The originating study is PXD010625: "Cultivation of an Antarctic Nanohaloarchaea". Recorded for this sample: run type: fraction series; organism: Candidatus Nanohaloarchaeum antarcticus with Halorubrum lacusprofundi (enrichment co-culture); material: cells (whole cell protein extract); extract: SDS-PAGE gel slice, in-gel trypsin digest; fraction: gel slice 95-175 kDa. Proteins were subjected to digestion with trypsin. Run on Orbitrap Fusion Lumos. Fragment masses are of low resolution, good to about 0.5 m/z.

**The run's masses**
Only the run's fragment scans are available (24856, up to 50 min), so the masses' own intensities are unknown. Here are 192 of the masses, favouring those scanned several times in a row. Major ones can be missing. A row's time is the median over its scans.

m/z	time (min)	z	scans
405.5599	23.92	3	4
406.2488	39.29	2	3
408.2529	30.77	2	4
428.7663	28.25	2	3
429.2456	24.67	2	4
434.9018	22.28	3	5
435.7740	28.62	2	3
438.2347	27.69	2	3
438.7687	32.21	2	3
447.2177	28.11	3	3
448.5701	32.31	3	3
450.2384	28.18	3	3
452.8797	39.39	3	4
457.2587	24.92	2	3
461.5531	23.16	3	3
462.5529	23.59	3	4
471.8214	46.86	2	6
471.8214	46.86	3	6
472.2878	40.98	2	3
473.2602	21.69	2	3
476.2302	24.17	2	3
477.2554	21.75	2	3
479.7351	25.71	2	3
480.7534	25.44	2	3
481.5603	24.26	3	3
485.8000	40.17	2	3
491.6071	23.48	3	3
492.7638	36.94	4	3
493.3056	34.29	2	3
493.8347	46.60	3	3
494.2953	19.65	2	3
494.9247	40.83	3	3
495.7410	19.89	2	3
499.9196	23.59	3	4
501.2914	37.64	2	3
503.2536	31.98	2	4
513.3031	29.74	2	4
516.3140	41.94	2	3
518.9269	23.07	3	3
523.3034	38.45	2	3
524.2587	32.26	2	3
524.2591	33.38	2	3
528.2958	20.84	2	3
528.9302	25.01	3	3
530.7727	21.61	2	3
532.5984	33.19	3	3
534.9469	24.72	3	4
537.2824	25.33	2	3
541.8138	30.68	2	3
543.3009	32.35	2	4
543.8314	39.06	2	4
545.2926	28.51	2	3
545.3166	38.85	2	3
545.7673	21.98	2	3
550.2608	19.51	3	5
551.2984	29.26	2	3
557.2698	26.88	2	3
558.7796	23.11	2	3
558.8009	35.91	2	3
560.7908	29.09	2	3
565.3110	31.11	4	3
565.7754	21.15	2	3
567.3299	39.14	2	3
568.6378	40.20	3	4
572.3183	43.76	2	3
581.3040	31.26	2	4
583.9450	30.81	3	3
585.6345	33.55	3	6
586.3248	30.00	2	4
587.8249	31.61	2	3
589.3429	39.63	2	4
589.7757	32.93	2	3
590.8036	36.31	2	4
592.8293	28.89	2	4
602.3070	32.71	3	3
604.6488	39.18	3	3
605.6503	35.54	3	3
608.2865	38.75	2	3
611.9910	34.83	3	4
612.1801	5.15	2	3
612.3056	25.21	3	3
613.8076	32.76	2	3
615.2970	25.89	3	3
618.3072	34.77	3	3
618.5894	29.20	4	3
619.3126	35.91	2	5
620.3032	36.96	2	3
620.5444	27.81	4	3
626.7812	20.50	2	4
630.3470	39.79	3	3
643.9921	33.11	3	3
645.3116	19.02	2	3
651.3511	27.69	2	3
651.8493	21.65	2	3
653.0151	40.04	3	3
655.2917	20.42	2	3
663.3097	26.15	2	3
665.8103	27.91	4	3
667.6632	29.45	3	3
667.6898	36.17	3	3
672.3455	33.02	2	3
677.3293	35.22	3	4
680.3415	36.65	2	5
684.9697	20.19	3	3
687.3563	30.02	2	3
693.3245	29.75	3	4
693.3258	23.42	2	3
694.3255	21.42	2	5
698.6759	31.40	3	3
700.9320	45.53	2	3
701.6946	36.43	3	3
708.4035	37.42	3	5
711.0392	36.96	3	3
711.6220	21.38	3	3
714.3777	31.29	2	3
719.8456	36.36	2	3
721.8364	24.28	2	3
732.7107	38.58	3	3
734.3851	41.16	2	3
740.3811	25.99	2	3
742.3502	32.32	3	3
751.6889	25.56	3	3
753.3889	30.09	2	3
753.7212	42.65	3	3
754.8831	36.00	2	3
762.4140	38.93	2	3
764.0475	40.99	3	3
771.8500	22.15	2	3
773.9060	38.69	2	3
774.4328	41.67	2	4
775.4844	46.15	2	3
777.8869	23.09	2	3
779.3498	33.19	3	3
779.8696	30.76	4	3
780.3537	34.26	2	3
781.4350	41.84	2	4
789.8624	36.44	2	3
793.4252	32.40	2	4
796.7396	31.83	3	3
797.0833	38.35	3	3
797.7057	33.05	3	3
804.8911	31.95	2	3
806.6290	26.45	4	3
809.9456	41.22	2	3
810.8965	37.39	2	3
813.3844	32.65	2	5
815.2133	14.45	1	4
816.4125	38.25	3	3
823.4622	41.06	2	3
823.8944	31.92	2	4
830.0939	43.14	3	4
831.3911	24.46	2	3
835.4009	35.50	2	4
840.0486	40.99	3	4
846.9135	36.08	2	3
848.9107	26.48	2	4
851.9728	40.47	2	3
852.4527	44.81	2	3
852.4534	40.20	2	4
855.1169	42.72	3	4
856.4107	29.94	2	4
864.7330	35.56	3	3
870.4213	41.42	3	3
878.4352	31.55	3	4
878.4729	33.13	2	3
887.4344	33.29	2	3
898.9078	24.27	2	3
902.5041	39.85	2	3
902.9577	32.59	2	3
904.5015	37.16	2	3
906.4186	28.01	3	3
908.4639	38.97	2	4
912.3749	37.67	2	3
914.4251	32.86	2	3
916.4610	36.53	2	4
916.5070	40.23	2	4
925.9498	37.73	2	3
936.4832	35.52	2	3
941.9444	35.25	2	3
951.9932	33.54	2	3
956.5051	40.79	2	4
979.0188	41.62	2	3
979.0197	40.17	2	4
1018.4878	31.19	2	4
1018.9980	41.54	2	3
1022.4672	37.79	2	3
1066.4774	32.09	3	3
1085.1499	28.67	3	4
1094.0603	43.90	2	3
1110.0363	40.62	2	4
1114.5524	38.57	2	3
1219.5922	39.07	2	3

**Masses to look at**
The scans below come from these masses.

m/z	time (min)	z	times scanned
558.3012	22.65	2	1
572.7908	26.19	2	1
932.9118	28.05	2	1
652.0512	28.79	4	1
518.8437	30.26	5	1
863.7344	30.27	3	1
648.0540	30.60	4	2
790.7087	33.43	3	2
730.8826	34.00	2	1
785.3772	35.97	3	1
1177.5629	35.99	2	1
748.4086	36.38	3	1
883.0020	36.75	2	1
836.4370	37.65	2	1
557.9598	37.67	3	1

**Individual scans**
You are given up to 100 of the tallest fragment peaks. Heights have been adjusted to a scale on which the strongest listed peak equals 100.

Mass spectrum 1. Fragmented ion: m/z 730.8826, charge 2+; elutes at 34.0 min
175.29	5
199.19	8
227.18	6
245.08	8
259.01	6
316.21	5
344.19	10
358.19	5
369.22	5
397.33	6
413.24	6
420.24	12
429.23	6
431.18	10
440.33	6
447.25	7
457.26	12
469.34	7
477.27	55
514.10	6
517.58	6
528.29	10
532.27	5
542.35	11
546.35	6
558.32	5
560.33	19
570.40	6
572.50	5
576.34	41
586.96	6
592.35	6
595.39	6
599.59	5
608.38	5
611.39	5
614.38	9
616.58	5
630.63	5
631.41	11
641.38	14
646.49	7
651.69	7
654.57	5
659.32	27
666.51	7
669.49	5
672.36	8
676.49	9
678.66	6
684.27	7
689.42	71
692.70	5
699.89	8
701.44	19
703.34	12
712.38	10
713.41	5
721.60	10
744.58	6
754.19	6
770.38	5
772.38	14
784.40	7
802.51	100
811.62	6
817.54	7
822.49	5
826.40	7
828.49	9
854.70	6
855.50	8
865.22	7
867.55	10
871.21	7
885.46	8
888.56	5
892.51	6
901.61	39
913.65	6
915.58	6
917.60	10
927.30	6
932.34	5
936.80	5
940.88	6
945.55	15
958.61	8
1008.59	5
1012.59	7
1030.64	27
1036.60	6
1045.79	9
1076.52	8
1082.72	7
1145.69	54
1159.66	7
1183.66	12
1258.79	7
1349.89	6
Annotated peaks: {"y4": 420.24, "y5": 477.27, "y6": 576.34, "y7": 689.42, "y8": 802.51, "y9": 901.61, "y10": 1030.64, "y11": 1145.69, "y12": 1258.79, "b3": 316.21, "b4": 431.18, "b5": 560.33, "b6": 659.32, "b7": 772.38, "b8": 885.46, "y6-H2O": 558.32, "y7-NH3": 672.36, "y8-H2O": 784.40, "y10-H2O": 1012.59, "b4-H2O": 413.24, "b5-H2O": 542.35, "b6-H2O": 641.38, "b8-H2O": 867.55, "a5": 532.27, "a6": 631.41}
Potential peptides:
* SDIDEVILVGGSTR, 0.99

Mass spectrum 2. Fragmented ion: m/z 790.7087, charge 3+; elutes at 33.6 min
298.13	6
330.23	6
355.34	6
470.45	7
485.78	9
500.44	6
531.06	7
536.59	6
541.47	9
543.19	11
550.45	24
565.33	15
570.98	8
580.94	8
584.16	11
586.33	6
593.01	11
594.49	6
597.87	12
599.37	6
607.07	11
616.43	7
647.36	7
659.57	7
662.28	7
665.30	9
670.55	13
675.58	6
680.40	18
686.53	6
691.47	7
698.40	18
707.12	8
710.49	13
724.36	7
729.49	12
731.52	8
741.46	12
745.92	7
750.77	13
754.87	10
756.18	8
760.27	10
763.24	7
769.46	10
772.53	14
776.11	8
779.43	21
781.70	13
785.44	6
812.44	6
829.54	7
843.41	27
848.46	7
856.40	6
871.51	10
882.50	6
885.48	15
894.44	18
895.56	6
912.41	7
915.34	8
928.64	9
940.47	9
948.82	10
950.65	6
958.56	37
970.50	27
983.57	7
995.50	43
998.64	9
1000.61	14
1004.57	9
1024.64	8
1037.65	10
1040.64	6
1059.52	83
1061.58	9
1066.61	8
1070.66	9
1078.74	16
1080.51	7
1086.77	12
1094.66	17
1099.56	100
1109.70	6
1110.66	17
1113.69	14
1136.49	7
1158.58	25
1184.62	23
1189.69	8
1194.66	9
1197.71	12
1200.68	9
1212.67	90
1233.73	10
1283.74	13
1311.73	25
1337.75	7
Annotated peaks: {"y5": 565.33, "y6": 680.40, "y7": 843.41, "y8": 958.56, "y9": 1059.52, "y10": 1158.58, "y19^2": 1078.74, "b3": 330.23, "b9": 970.50, "b9^2": 485.78, "b10": 1099.56, "b10^2": 550.45, "b11": 1212.67, "b11^2": 607.07, "b12": 1311.73, "b13^2": 707.12, "y6-H2O": 662.28, "y8-H2O": 940.47, "y10-H2O^2": 570.98, "b10-H2O^2": 541.47, "b11-H2O": 1194.66, "b11-H2O^2": 597.87, "b16-H2O^2": 894.44}
Potential peptides:
* VDDALRQGDELVTDYDSM[+15.9949]IAK, 0.99

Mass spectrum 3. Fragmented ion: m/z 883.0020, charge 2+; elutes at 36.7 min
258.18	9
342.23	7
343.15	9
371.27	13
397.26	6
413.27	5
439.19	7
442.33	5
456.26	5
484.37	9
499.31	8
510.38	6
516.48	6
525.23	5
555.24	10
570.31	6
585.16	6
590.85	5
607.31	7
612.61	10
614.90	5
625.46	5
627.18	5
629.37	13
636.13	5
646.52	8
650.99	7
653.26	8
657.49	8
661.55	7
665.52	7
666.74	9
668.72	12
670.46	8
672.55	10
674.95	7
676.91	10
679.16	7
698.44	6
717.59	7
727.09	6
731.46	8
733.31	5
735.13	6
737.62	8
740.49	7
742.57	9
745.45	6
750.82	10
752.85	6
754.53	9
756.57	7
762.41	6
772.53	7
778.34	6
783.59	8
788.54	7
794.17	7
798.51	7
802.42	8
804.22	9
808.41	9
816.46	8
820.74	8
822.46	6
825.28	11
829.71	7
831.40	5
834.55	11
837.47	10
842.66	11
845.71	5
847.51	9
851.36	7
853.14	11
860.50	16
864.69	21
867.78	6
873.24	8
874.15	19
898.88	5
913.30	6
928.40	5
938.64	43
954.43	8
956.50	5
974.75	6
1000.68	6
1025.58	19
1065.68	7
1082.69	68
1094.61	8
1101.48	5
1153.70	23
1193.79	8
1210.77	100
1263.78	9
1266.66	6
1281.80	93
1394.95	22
Annotated peaks: {"y6": 516.48, "y7": 629.37, "y8": 742.57, "y10": 938.64, "y11": 1025.58, "y12": 1082.69, "y13": 1153.70, "y14": 1210.77, "y15": 1281.80, "y16": 1394.95, "y17^2": 754.53, "y19^2": 847.51, "b3": 258.18, "b4": 371.27, "b5": 484.37, "b6": 555.24, "b9": 740.49, "y6-NH3": 499.31, "y12-NH3": 1065.68, "y14-NH3": 1193.79, "y15-H2O": 1263.78, "b8-H2O": 665.52, "a5": 456.26, "parent-H2O^2": 874.15}
Potential peptides:
* AADLLAGAGSPVILAGGGVR, 0.99

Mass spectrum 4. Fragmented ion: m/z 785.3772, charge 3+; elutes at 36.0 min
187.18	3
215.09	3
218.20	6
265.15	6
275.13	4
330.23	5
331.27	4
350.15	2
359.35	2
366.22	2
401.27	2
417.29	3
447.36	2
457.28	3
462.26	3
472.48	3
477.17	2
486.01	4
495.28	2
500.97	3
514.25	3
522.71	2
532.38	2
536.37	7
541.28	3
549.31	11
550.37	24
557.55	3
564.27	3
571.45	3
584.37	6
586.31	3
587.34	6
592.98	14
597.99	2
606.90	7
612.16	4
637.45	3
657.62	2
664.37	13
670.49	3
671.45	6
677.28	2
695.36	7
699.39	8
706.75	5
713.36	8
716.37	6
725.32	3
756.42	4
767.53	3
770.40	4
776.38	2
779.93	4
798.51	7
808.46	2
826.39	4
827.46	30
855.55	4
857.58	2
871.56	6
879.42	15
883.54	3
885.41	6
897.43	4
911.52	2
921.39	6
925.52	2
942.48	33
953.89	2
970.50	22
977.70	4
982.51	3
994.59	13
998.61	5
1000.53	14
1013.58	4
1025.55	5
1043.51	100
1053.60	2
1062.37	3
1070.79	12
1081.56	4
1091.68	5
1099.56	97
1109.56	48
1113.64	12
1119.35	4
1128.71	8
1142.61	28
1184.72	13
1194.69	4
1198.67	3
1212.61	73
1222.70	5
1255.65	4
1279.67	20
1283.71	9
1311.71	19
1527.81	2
Against scan 2, this peptide measures about 15.99 Da lighter. Recurring here: that scan's b3, b9, b10, b10^2, b11, b11^2 and b12. Moved by the same mass: that scan's y5 to 549.31, y6 to 664.37, y7 to 827.46, y8 to 942.48, y9 to 1043.51.
Annotated peaks: {"y2": 218.20, "y4": 462.26, "y5": 549.31, "y6": 664.37, "y7": 827.46, "y8": 942.48, "y9": 1043.51, "y10": 1142.61, "y11": 1255.65, "y17^2": 977.70, "y19^2": 1070.79, "b2": 215.09, "b3": 330.23, "b4": 401.27, "b5": 514.25, "b6": 670.49, "b7": 798.51, "b8": 855.55, "b9": 970.50, "b10": 1099.56, "b10^2": 550.37, "b11": 1212.61, "b11^2": 606.90, "b12": 1311.71, "b14": 1527.81, "y9-H2O": 1025.55, "b10-H2O": 1081.56, "a2": 187.18, "a12": 1283.71}
Potential peptides:
* VDDALRQGDELVTDYDSMIAK, 0.99

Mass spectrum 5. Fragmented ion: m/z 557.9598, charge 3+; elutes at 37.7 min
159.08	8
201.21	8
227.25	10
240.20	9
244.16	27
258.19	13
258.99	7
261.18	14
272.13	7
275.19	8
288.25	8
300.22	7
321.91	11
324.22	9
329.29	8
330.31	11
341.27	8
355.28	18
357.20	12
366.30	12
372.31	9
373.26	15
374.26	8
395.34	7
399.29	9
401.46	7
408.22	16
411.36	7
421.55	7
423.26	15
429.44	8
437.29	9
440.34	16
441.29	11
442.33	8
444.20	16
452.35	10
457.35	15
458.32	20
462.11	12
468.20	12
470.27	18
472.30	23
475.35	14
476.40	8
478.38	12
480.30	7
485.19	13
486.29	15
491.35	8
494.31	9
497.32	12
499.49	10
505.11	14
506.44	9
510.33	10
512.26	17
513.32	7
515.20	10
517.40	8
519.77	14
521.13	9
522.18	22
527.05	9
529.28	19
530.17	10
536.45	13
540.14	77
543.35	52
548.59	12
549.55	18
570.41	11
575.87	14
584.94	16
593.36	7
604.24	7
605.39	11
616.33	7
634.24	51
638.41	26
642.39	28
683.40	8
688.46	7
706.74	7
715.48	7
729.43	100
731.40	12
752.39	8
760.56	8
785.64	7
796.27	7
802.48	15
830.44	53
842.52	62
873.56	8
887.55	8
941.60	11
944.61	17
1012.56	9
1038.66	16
Annotated peaks: {"y2": 244.16, "y3": 373.26, "y4": 472.30, "y5": 543.35, "y5^2": 272.13, "y6": 642.39, "y6^2": 321.91, "y7": 729.43, "y8": 842.52, "y9": 941.60, "y10": 1038.66, "y10^2": 519.77, "b2": 261.18, "b3": 408.22, "b5": 634.24, "b6": 731.40, "b7": 830.44, "b5-H2O": 616.33}
Potential peptides:
* MEFPEPVISVAVEPK, 0.99

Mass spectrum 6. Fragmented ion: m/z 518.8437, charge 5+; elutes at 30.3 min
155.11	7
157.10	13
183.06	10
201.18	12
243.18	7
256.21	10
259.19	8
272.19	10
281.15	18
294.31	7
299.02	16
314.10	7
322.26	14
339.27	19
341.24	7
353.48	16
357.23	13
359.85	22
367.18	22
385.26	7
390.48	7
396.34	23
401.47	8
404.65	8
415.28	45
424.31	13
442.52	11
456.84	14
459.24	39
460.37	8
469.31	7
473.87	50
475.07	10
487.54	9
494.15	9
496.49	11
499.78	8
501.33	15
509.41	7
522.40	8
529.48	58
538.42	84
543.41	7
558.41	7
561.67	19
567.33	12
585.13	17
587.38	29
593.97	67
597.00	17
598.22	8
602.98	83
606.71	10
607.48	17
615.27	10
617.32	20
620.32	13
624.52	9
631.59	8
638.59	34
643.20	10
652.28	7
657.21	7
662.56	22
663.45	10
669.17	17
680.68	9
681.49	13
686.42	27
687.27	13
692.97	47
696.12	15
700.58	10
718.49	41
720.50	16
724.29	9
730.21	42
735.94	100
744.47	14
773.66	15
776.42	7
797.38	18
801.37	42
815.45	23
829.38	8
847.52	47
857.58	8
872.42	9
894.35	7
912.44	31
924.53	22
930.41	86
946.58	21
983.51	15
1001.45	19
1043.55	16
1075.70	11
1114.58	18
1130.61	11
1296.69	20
Annotated peaks: {"y2": 322.26, "y3": 459.24, "y4": 587.38, "y4^2": 294.31, "y5": 718.49, "y5^2": 359.85, "y6": 847.52, "y6^2": 424.31, "y7": 946.58, "y7^2": 473.87, "y8": 1075.70, "y8^2": 538.42, "y9^2": 602.98, "y10^2": 638.59, "y11^2": 696.12, "y17^3": 692.97, "y18^3": 735.94, "b2": 201.18, "b3": 272.19, "b4": 385.26, "b6-H2O": 567.33, "y3+i": 460.37}
Potential peptides:
* EAAIEALRDDDDAEEVEMKHFR isolated at M+1, 0.99

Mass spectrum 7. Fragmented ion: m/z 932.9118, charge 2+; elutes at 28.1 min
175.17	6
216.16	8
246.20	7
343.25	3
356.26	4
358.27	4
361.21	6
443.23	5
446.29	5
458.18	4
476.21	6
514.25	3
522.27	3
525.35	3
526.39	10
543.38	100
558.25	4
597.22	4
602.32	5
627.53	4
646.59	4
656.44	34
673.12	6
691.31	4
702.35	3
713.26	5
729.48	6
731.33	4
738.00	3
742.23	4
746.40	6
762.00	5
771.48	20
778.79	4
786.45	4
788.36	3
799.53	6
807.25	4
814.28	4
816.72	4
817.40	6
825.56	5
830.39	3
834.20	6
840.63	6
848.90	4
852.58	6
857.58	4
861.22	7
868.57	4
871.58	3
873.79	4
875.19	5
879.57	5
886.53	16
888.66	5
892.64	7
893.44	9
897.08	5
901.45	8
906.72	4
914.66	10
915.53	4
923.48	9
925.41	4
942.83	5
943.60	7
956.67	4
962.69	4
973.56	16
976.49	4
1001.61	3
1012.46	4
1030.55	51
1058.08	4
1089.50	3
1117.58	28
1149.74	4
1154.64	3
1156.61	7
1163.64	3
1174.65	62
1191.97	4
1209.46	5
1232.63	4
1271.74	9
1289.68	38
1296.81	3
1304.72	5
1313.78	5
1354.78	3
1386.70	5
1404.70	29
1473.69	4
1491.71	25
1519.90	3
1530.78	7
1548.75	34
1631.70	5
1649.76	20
Annotated peaks: {"y1": 175.17, "y2": 246.20, "y4": 446.29, "y5": 543.38, "y6": 656.44, "y7": 771.48, "y8": 886.53, "y9": 973.56, "y10": 1030.55, "y11": 1117.58, "y12": 1174.65, "y13": 1289.68, "y14": 1404.70, "y15": 1491.71, "y15^2": 746.40, "y16": 1548.75, "y17": 1649.76, "b2": 216.16, "b7": 691.31, "b13": 1209.46, "y5-H2O": 525.35, "y5-NH3": 526.39, "y8-H2O": 868.57, "y10-H2O": 1012.46, "y12-H2O": 1156.61, "y13-H2O": 1271.74, "y14-H2O": 1386.70, "y15-H2O": 1473.69, "y16-H2O": 1530.78, "y17-H2O": 1631.70, "b4-H2O": 356.26, "b5-H2O": 443.23, "b6-H2O": 558.25, "b8-NH3": 731.33, "b9-H2O": 817.40, "parent-H2O^2": 923.48}
Potential peptides:
* TNTGSDDGSGSDDIPSIAR, 0.99

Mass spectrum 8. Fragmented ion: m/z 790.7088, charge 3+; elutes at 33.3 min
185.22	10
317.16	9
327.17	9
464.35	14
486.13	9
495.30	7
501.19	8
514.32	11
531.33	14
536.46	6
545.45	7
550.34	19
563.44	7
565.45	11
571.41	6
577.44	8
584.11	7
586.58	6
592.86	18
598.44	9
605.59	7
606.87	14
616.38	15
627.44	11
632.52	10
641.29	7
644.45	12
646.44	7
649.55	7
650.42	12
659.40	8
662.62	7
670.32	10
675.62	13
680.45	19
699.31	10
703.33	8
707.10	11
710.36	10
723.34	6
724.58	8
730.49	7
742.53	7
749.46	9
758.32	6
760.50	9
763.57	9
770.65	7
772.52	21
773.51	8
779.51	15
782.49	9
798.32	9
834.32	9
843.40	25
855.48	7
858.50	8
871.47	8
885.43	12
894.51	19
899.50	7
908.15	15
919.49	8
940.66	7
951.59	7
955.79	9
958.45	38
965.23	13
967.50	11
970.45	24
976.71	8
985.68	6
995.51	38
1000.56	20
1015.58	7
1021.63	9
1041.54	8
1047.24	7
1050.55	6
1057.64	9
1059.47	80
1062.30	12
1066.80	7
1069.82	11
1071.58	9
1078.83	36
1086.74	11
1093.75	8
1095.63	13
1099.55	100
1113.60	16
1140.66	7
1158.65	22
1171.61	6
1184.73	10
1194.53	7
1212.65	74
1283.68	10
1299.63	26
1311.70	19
Same precursor as scan 2 and at about the same time. The peaks in common include that scan's b13^2, y5, y6, y7, y8, y9, y10 and y19^2.
Annotated peaks: {"y5": 565.45, "y6": 680.45, "y7": 843.40, "y8": 958.45, "y9": 1059.47, "y10": 1158.65, "y13^2": 758.32, "y17^2": 985.68, "y19^2": 1078.83, "b5": 514.32, "b6": 670.32, "b7": 798.32, "b8": 855.48, "b9": 970.45, "b10": 1099.55, "b10^2": 550.34, "b11": 1212.65, "b11^2": 606.87, "b12": 1311.70, "b13^2": 707.10, "y9-H2O": 1041.54, "b16-H2O^2": 894.51}
Potential peptides:
* VDDALRQGDELVTDYDSM[+15.9949]IAK, 0.99

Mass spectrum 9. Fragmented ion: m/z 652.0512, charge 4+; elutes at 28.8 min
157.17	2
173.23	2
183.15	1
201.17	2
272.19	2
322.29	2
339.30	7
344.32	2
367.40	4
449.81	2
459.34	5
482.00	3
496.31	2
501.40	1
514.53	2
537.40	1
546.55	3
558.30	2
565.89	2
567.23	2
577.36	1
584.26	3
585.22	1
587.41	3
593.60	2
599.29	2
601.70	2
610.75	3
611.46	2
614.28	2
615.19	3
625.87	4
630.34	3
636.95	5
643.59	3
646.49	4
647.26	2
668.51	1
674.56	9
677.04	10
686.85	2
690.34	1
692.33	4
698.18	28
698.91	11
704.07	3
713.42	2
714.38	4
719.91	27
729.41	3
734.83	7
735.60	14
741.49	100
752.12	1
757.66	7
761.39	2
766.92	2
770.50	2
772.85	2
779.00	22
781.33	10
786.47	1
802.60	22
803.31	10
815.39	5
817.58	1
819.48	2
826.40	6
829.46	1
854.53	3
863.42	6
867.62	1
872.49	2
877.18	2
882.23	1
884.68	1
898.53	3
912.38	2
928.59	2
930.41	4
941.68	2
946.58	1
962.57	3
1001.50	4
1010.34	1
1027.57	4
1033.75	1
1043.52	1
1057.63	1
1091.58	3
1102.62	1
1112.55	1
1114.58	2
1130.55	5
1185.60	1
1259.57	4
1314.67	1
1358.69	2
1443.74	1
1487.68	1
Annotated peaks: {"y2": 322.29, "y3": 459.34, "y4": 587.41, "y6": 863.42, "y7": 962.57, "y7^2": 482.00, "y8": 1091.58, "y10^2": 646.49, "y11^2": 704.07, "y12^2": 761.39, "y16^3": 674.56, "y18^3": 741.49, "y19^3": 779.00, "y20^3": 802.60, "b8": 854.53, "a2": 173.23, "y17^3 or b7": 698.18}
Potential peptides:
* EAAIEALRDDDDAEEVEM[+15.9949]KHFR, 0.99

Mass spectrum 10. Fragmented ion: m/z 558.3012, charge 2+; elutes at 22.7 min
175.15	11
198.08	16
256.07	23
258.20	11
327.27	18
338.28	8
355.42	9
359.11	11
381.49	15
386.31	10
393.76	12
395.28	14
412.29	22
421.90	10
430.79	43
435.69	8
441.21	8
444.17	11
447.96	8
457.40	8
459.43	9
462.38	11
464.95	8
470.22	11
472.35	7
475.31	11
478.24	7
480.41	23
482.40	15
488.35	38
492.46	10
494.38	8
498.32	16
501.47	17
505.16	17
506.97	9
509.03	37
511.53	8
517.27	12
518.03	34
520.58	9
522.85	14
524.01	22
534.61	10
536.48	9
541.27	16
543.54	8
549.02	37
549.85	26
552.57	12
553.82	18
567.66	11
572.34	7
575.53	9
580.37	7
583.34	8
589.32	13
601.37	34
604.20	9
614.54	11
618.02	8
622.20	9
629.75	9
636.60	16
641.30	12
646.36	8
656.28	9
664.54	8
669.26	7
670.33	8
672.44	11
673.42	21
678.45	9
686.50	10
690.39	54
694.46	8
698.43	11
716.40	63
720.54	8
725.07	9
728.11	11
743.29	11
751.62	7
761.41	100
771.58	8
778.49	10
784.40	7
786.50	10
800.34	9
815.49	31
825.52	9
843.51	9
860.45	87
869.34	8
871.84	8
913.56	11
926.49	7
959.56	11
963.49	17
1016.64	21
Annotated peaks: {"y1": 175.15, "y2": 338.28, "y3": 475.31, "y4": 589.32, "y5": 690.39, "y6": 761.41, "y7": 860.45, "y7^2": 430.79, "y8": 959.56, "y8^2": 480.41, "y9": 1016.64, "y9^2": 509.03, "b3": 256.07, "b7": 641.30, "b8": 778.49, "y3-H2O": 457.40, "y4-NH3": 572.34, "a4": 327.27, "parent-H2O^2": 549.02}
Potential peptides:
* VGVVATNHYR, 0.99

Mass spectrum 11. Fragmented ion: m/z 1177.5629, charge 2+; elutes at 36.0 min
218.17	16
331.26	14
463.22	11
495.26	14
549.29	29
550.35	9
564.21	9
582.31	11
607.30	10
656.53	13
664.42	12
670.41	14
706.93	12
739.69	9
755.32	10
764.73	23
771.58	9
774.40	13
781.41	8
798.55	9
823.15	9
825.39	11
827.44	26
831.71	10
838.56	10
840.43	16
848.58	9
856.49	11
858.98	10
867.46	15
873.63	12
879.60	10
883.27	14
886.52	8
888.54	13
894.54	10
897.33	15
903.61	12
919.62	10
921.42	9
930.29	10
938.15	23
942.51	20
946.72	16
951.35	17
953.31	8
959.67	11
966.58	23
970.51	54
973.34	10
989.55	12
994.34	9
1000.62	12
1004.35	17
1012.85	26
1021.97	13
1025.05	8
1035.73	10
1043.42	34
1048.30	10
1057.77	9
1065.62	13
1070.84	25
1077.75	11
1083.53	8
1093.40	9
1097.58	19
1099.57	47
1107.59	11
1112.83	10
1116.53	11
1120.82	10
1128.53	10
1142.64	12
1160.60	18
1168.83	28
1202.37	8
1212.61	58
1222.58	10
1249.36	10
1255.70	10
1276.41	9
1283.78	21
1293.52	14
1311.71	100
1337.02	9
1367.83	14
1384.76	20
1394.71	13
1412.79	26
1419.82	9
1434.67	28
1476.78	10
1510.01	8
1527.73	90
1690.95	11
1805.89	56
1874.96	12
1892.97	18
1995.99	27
Same neutral mass as scan 4, at another charge and at about the same time. Shared peaks include that scan's y5, y6, y7, y8, y9, y10, y11 and y19^2.
Annotated peaks: {"y2": 218.17, "y3": 331.26, "y5": 549.29, "y6": 664.42, "y7": 827.44, "y8": 942.51, "y9": 1043.42, "y10": 1142.64, "y11": 1255.70, "y12": 1384.76, "y19^2": 1070.84, "b6": 670.41, "b7": 798.55, "b9": 970.51, "b10": 1099.57, "b11": 1212.61, "b12": 1311.71, "b12^2": 656.53, "b13": 1412.79, "b14": 1527.73, "b15": 1690.95, "b16": 1805.89, "b16^2": 903.61, "b17": 1892.97, "b7-NH3": 781.41, "b13-H2O": 1394.71, "b17-H2O": 1874.96, "a18": 1995.99, "parent-H2O^2": 1168.83, "y5+i": 550.35}
Potential peptides:
* VDDALRQGDELVTDYDSMIAK, 0.99

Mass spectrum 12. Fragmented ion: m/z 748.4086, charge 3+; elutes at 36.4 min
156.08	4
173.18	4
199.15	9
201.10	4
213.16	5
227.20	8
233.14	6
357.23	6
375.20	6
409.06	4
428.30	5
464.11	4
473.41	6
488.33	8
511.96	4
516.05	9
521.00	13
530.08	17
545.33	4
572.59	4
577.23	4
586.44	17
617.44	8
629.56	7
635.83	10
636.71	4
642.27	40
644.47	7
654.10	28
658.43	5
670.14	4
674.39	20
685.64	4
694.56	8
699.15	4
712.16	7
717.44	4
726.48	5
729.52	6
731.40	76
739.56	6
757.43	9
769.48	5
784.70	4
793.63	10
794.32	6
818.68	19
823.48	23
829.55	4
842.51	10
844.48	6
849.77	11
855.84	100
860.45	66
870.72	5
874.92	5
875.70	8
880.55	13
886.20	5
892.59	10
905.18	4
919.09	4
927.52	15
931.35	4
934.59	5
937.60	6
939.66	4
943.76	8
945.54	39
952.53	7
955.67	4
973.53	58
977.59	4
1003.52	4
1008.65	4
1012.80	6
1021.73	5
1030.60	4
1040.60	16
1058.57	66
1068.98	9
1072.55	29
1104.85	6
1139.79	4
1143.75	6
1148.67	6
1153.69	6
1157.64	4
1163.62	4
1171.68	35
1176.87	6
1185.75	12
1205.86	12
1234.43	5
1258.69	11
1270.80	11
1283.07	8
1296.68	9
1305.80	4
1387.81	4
Annotated peaks: {"y3": 375.20, "y4": 488.33, "y5": 617.44, "y6": 674.39, "y7": 731.40, "y8": 860.45, "y9": 973.53, "y10": 1072.55, "y11": 1185.75, "y15^2": 793.63, "b2": 201.10, "b6": 658.43, "b7": 729.52, "b8": 844.48, "b9": 945.54, "b10": 1058.57, "b10^2": 530.08, "b11": 1171.68, "b11^2": 586.44, "b12": 1270.80, "b12^2": 635.83, "b14^2": 757.43, "y3-H2O": 357.23, "b9-H2O": 927.52, "b10-H2O": 1040.60, "b10-H2O^2": 521.00, "b11-H2O": 1153.69, "a2": 173.18}
Potential peptides:
* LSTIKDADTILVLEGGEIAER, 0.99

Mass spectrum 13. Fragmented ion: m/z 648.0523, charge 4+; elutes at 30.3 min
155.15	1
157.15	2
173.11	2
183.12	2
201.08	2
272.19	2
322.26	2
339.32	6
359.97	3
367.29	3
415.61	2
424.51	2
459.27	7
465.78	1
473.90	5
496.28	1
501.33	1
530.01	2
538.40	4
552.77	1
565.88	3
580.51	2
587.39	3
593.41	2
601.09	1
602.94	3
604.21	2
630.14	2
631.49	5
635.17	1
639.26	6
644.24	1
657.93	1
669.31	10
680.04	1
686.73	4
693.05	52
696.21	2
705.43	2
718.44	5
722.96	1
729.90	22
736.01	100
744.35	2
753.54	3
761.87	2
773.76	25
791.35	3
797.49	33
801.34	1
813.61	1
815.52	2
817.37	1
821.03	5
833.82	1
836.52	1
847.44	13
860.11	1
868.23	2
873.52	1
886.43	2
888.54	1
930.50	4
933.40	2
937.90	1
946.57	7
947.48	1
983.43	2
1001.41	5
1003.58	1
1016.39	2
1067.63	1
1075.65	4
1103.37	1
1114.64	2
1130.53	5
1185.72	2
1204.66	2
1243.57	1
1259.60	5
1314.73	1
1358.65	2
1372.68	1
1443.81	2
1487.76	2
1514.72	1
Relative to scan 9, the neutral mass is about 16.00 Da lighter. Recurring here: that scan's y3 and y4. Shifted by that mass, divided by the ion's charge: scan 9's y6 to 847.44, y7^2 to 473.90, y8 to 1075.65, y12^2 to 753.54, y16^3 to 669.31.
Annotated peaks: {"y3": 459.27, "y4": 587.39, "y5": 718.44, "y5^2": 359.97, "y6": 847.44, "y7^2": 473.90, "y8": 1075.65, "y8^2": 538.40, "y9": 1204.66, "y9^2": 602.94, "y12^2": 753.54, "y15^3": 631.49, "y16^3": 669.31, "y17^3": 693.05, "y18^3": 736.01, "y19^3": 773.76, "y20^3": 797.49, "y21^3": 821.03, "y1-H2O": 157.15, "y12-H2O": 1487.76, "y18-H2O^3": 729.90, "b4-H2O": 367.29, "a2": 173.11}
Potential peptides:
* EAAIEALRDDDDAEEVEMKHFR, 0.99

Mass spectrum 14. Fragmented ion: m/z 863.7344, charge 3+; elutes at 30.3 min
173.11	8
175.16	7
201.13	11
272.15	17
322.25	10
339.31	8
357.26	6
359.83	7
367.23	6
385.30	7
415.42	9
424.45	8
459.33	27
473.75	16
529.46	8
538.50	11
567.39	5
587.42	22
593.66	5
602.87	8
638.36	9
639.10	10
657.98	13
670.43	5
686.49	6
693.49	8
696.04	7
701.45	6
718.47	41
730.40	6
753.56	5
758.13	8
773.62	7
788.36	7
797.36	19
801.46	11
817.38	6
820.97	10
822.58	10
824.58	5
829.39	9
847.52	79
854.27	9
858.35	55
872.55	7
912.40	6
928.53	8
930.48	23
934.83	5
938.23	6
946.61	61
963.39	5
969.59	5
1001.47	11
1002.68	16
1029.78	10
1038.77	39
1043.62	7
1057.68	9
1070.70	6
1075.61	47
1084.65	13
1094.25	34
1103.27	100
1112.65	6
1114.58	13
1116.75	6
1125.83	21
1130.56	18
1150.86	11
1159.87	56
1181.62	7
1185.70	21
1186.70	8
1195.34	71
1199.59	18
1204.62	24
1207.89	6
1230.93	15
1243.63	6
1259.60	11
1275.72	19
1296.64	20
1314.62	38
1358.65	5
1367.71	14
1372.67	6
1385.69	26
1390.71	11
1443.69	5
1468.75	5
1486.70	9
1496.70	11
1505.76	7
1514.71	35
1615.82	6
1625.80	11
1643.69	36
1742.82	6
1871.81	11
Same neutral mass as scan 13, at another charge and at about the same time. Shared peaks include that scan's y7^2, y8, y8^2, y9, y9^2, y12^2, y20^3 and y21^3.
Annotated peaks: {"y1": 175.16, "y2": 322.25, "y3": 459.33, "y4": 587.42, "y5": 718.47, "y5^2": 359.83, "y6": 847.52, "y6^2": 424.45, "y7": 946.61, "y7^2": 473.75, "y8": 1075.61, "y8^2": 538.50, "y9": 1204.62, "y9^2": 602.87, "y10": 1275.72, "y10^2": 638.36, "y11": 1390.71, "y11^2": 696.04, "y12": 1505.76, "y12^2": 753.56, "y17^2": 1038.77, "y18^2": 1103.27, "y19^2": 1159.87, "y20^2": 1195.34, "y20^3": 797.36, "y21^2": 1230.93, "y21^3": 820.97, "b2": 201.13, "b3": 272.15, "b4": 385.30, "b9": 969.59, "b10": 1084.65, "b11": 1199.59, "b12": 1314.62, "b12^2": 657.98, "b13": 1385.69, "b13^2": 693.49, "b14": 1514.71, "b14^2": 758.13, "b15": 1643.69, "b15^2": 822.58, "b16": 1742.82, "b17": 1871.81, "y5-NH3": 701.45, "y6-H2O": 829.39, "y7-H2O": 928.53, "y11-H2O": 1372.67, "y17-H2O^2": 1029.78, "y18-H2O^2": 1094.25, "b4-H2O": 367.23, "b6-H2O": 567.39, "b11-H2O": 1181.62, "b12-H2O": 1296.64, "b13-H2O": 1367.71, "b14-H2O": 1496.70, "b15-H2O": 1625.80, "a2": 173.11, "a4": 357.26, "a7": 670.43}
Potential peptides:
* EAAIEALRDDDDAEEVEMKHFR, 0.99

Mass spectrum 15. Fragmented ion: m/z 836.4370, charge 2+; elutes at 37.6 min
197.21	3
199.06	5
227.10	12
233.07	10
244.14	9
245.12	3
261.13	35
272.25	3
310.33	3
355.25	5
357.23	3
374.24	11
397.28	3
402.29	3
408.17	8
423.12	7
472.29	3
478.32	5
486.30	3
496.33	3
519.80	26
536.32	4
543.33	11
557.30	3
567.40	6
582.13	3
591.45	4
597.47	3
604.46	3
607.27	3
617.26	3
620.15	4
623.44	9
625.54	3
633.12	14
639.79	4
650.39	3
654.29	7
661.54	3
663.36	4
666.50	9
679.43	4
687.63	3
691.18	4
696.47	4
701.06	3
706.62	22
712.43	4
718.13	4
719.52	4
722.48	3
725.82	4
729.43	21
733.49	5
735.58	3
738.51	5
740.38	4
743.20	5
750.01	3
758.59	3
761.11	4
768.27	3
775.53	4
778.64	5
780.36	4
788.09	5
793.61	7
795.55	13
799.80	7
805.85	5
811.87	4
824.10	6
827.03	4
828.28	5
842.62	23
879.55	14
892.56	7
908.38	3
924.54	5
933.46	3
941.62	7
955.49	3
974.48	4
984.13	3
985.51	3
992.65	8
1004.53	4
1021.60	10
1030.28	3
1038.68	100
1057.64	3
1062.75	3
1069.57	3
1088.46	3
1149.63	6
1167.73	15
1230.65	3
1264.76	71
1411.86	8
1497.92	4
Same neutral mass as scan 5, at another charge and at about the same time. Recurring here: that scan's y2, y4, y5, y7, y8, y9, y10 and y10^2.
Annotated peaks: {"y2": 244.14, "y4": 472.29, "y5": 543.33, "y7": 729.43, "y8": 842.62, "y9": 941.62, "y10": 1038.68, "y10^2": 519.80, "y11": 1167.73, "y12": 1264.76, "y12^2": 633.12, "y13": 1411.86, "y13^2": 706.62, "b2": 261.13, "b3": 408.17, "y2-NH3": 227.10, "y3-H2O": 355.25, "y7-NH3": 712.43, "y9-NH3": 924.54, "y10-NH3": 1021.60, "y11-H2O": 1149.63, "a2": 233.07}
Potential peptides:
* MEFPEPVISVAVEPK, 0.99

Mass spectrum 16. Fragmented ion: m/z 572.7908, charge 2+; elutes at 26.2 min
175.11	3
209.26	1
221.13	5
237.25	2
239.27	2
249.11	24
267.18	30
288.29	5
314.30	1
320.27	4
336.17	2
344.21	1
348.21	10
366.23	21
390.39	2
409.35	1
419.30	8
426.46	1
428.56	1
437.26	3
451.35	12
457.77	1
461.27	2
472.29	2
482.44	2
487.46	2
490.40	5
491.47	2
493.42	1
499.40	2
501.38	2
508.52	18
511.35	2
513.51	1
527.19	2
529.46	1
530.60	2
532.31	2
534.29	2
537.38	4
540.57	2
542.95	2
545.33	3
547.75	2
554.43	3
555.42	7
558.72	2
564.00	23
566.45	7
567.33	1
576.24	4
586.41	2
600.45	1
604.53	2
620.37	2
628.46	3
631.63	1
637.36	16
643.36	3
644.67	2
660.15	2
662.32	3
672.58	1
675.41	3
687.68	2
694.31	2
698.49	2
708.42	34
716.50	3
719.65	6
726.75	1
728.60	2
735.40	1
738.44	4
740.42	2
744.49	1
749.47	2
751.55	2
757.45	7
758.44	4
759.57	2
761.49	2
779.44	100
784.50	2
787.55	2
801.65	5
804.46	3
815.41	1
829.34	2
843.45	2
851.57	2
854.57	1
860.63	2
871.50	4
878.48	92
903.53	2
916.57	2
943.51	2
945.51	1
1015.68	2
Annotated peaks: {"y1": 175.11, "y2": 288.29, "y3": 451.35, "y4": 566.45, "y5": 637.36, "y6": 708.42, "y7": 779.44, "y8": 878.48, "y9^2": 508.52, "b2": 267.18, "b3": 366.23, "b4": 437.26, "b7": 694.31, "b2-H2O": 249.11, "b3-H2O": 348.21, "b4-H2O": 419.30, "b5-H2O": 490.40, "a2": 239.27, "parent-H2O^2": 564.00, "b5-H2O+i": 491.47, "y4+i": 567.33}
Potential peptides:
* EHVAAADYLR, 0.99

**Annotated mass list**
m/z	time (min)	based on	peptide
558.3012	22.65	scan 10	VGVVATNHYR
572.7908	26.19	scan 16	EHVAAADYLR
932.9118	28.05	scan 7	TNTGSDDGSGSDDIPSIAR
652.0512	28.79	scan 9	EAAIEALRDDDDAEEVEM[+15.9949]KHFR
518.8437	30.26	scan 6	EAAIEALRDDDDAEEVEMKHFR isolated at M+1
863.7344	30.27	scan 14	EAAIEALRDDDDAEEVEMKHFR
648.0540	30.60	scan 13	EAAIEALRDDDDAEEVEMKHFR
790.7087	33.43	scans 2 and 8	VDDALRQGDELVTDYDSM[+15.9949]IAK
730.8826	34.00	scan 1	SDIDEVILVGGSTR
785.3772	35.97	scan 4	VDDALRQGDELVTDYDSMIAK
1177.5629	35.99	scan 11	VDDALRQGDELVTDYDSMIAK
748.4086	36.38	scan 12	LSTIKDADTILVLEGGEIAER
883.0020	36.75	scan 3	AADLLAGAGSPVILAGGGVR
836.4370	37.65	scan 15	MEFPEPVISVAVEPK
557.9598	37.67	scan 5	MEFPEPVISVAVEPK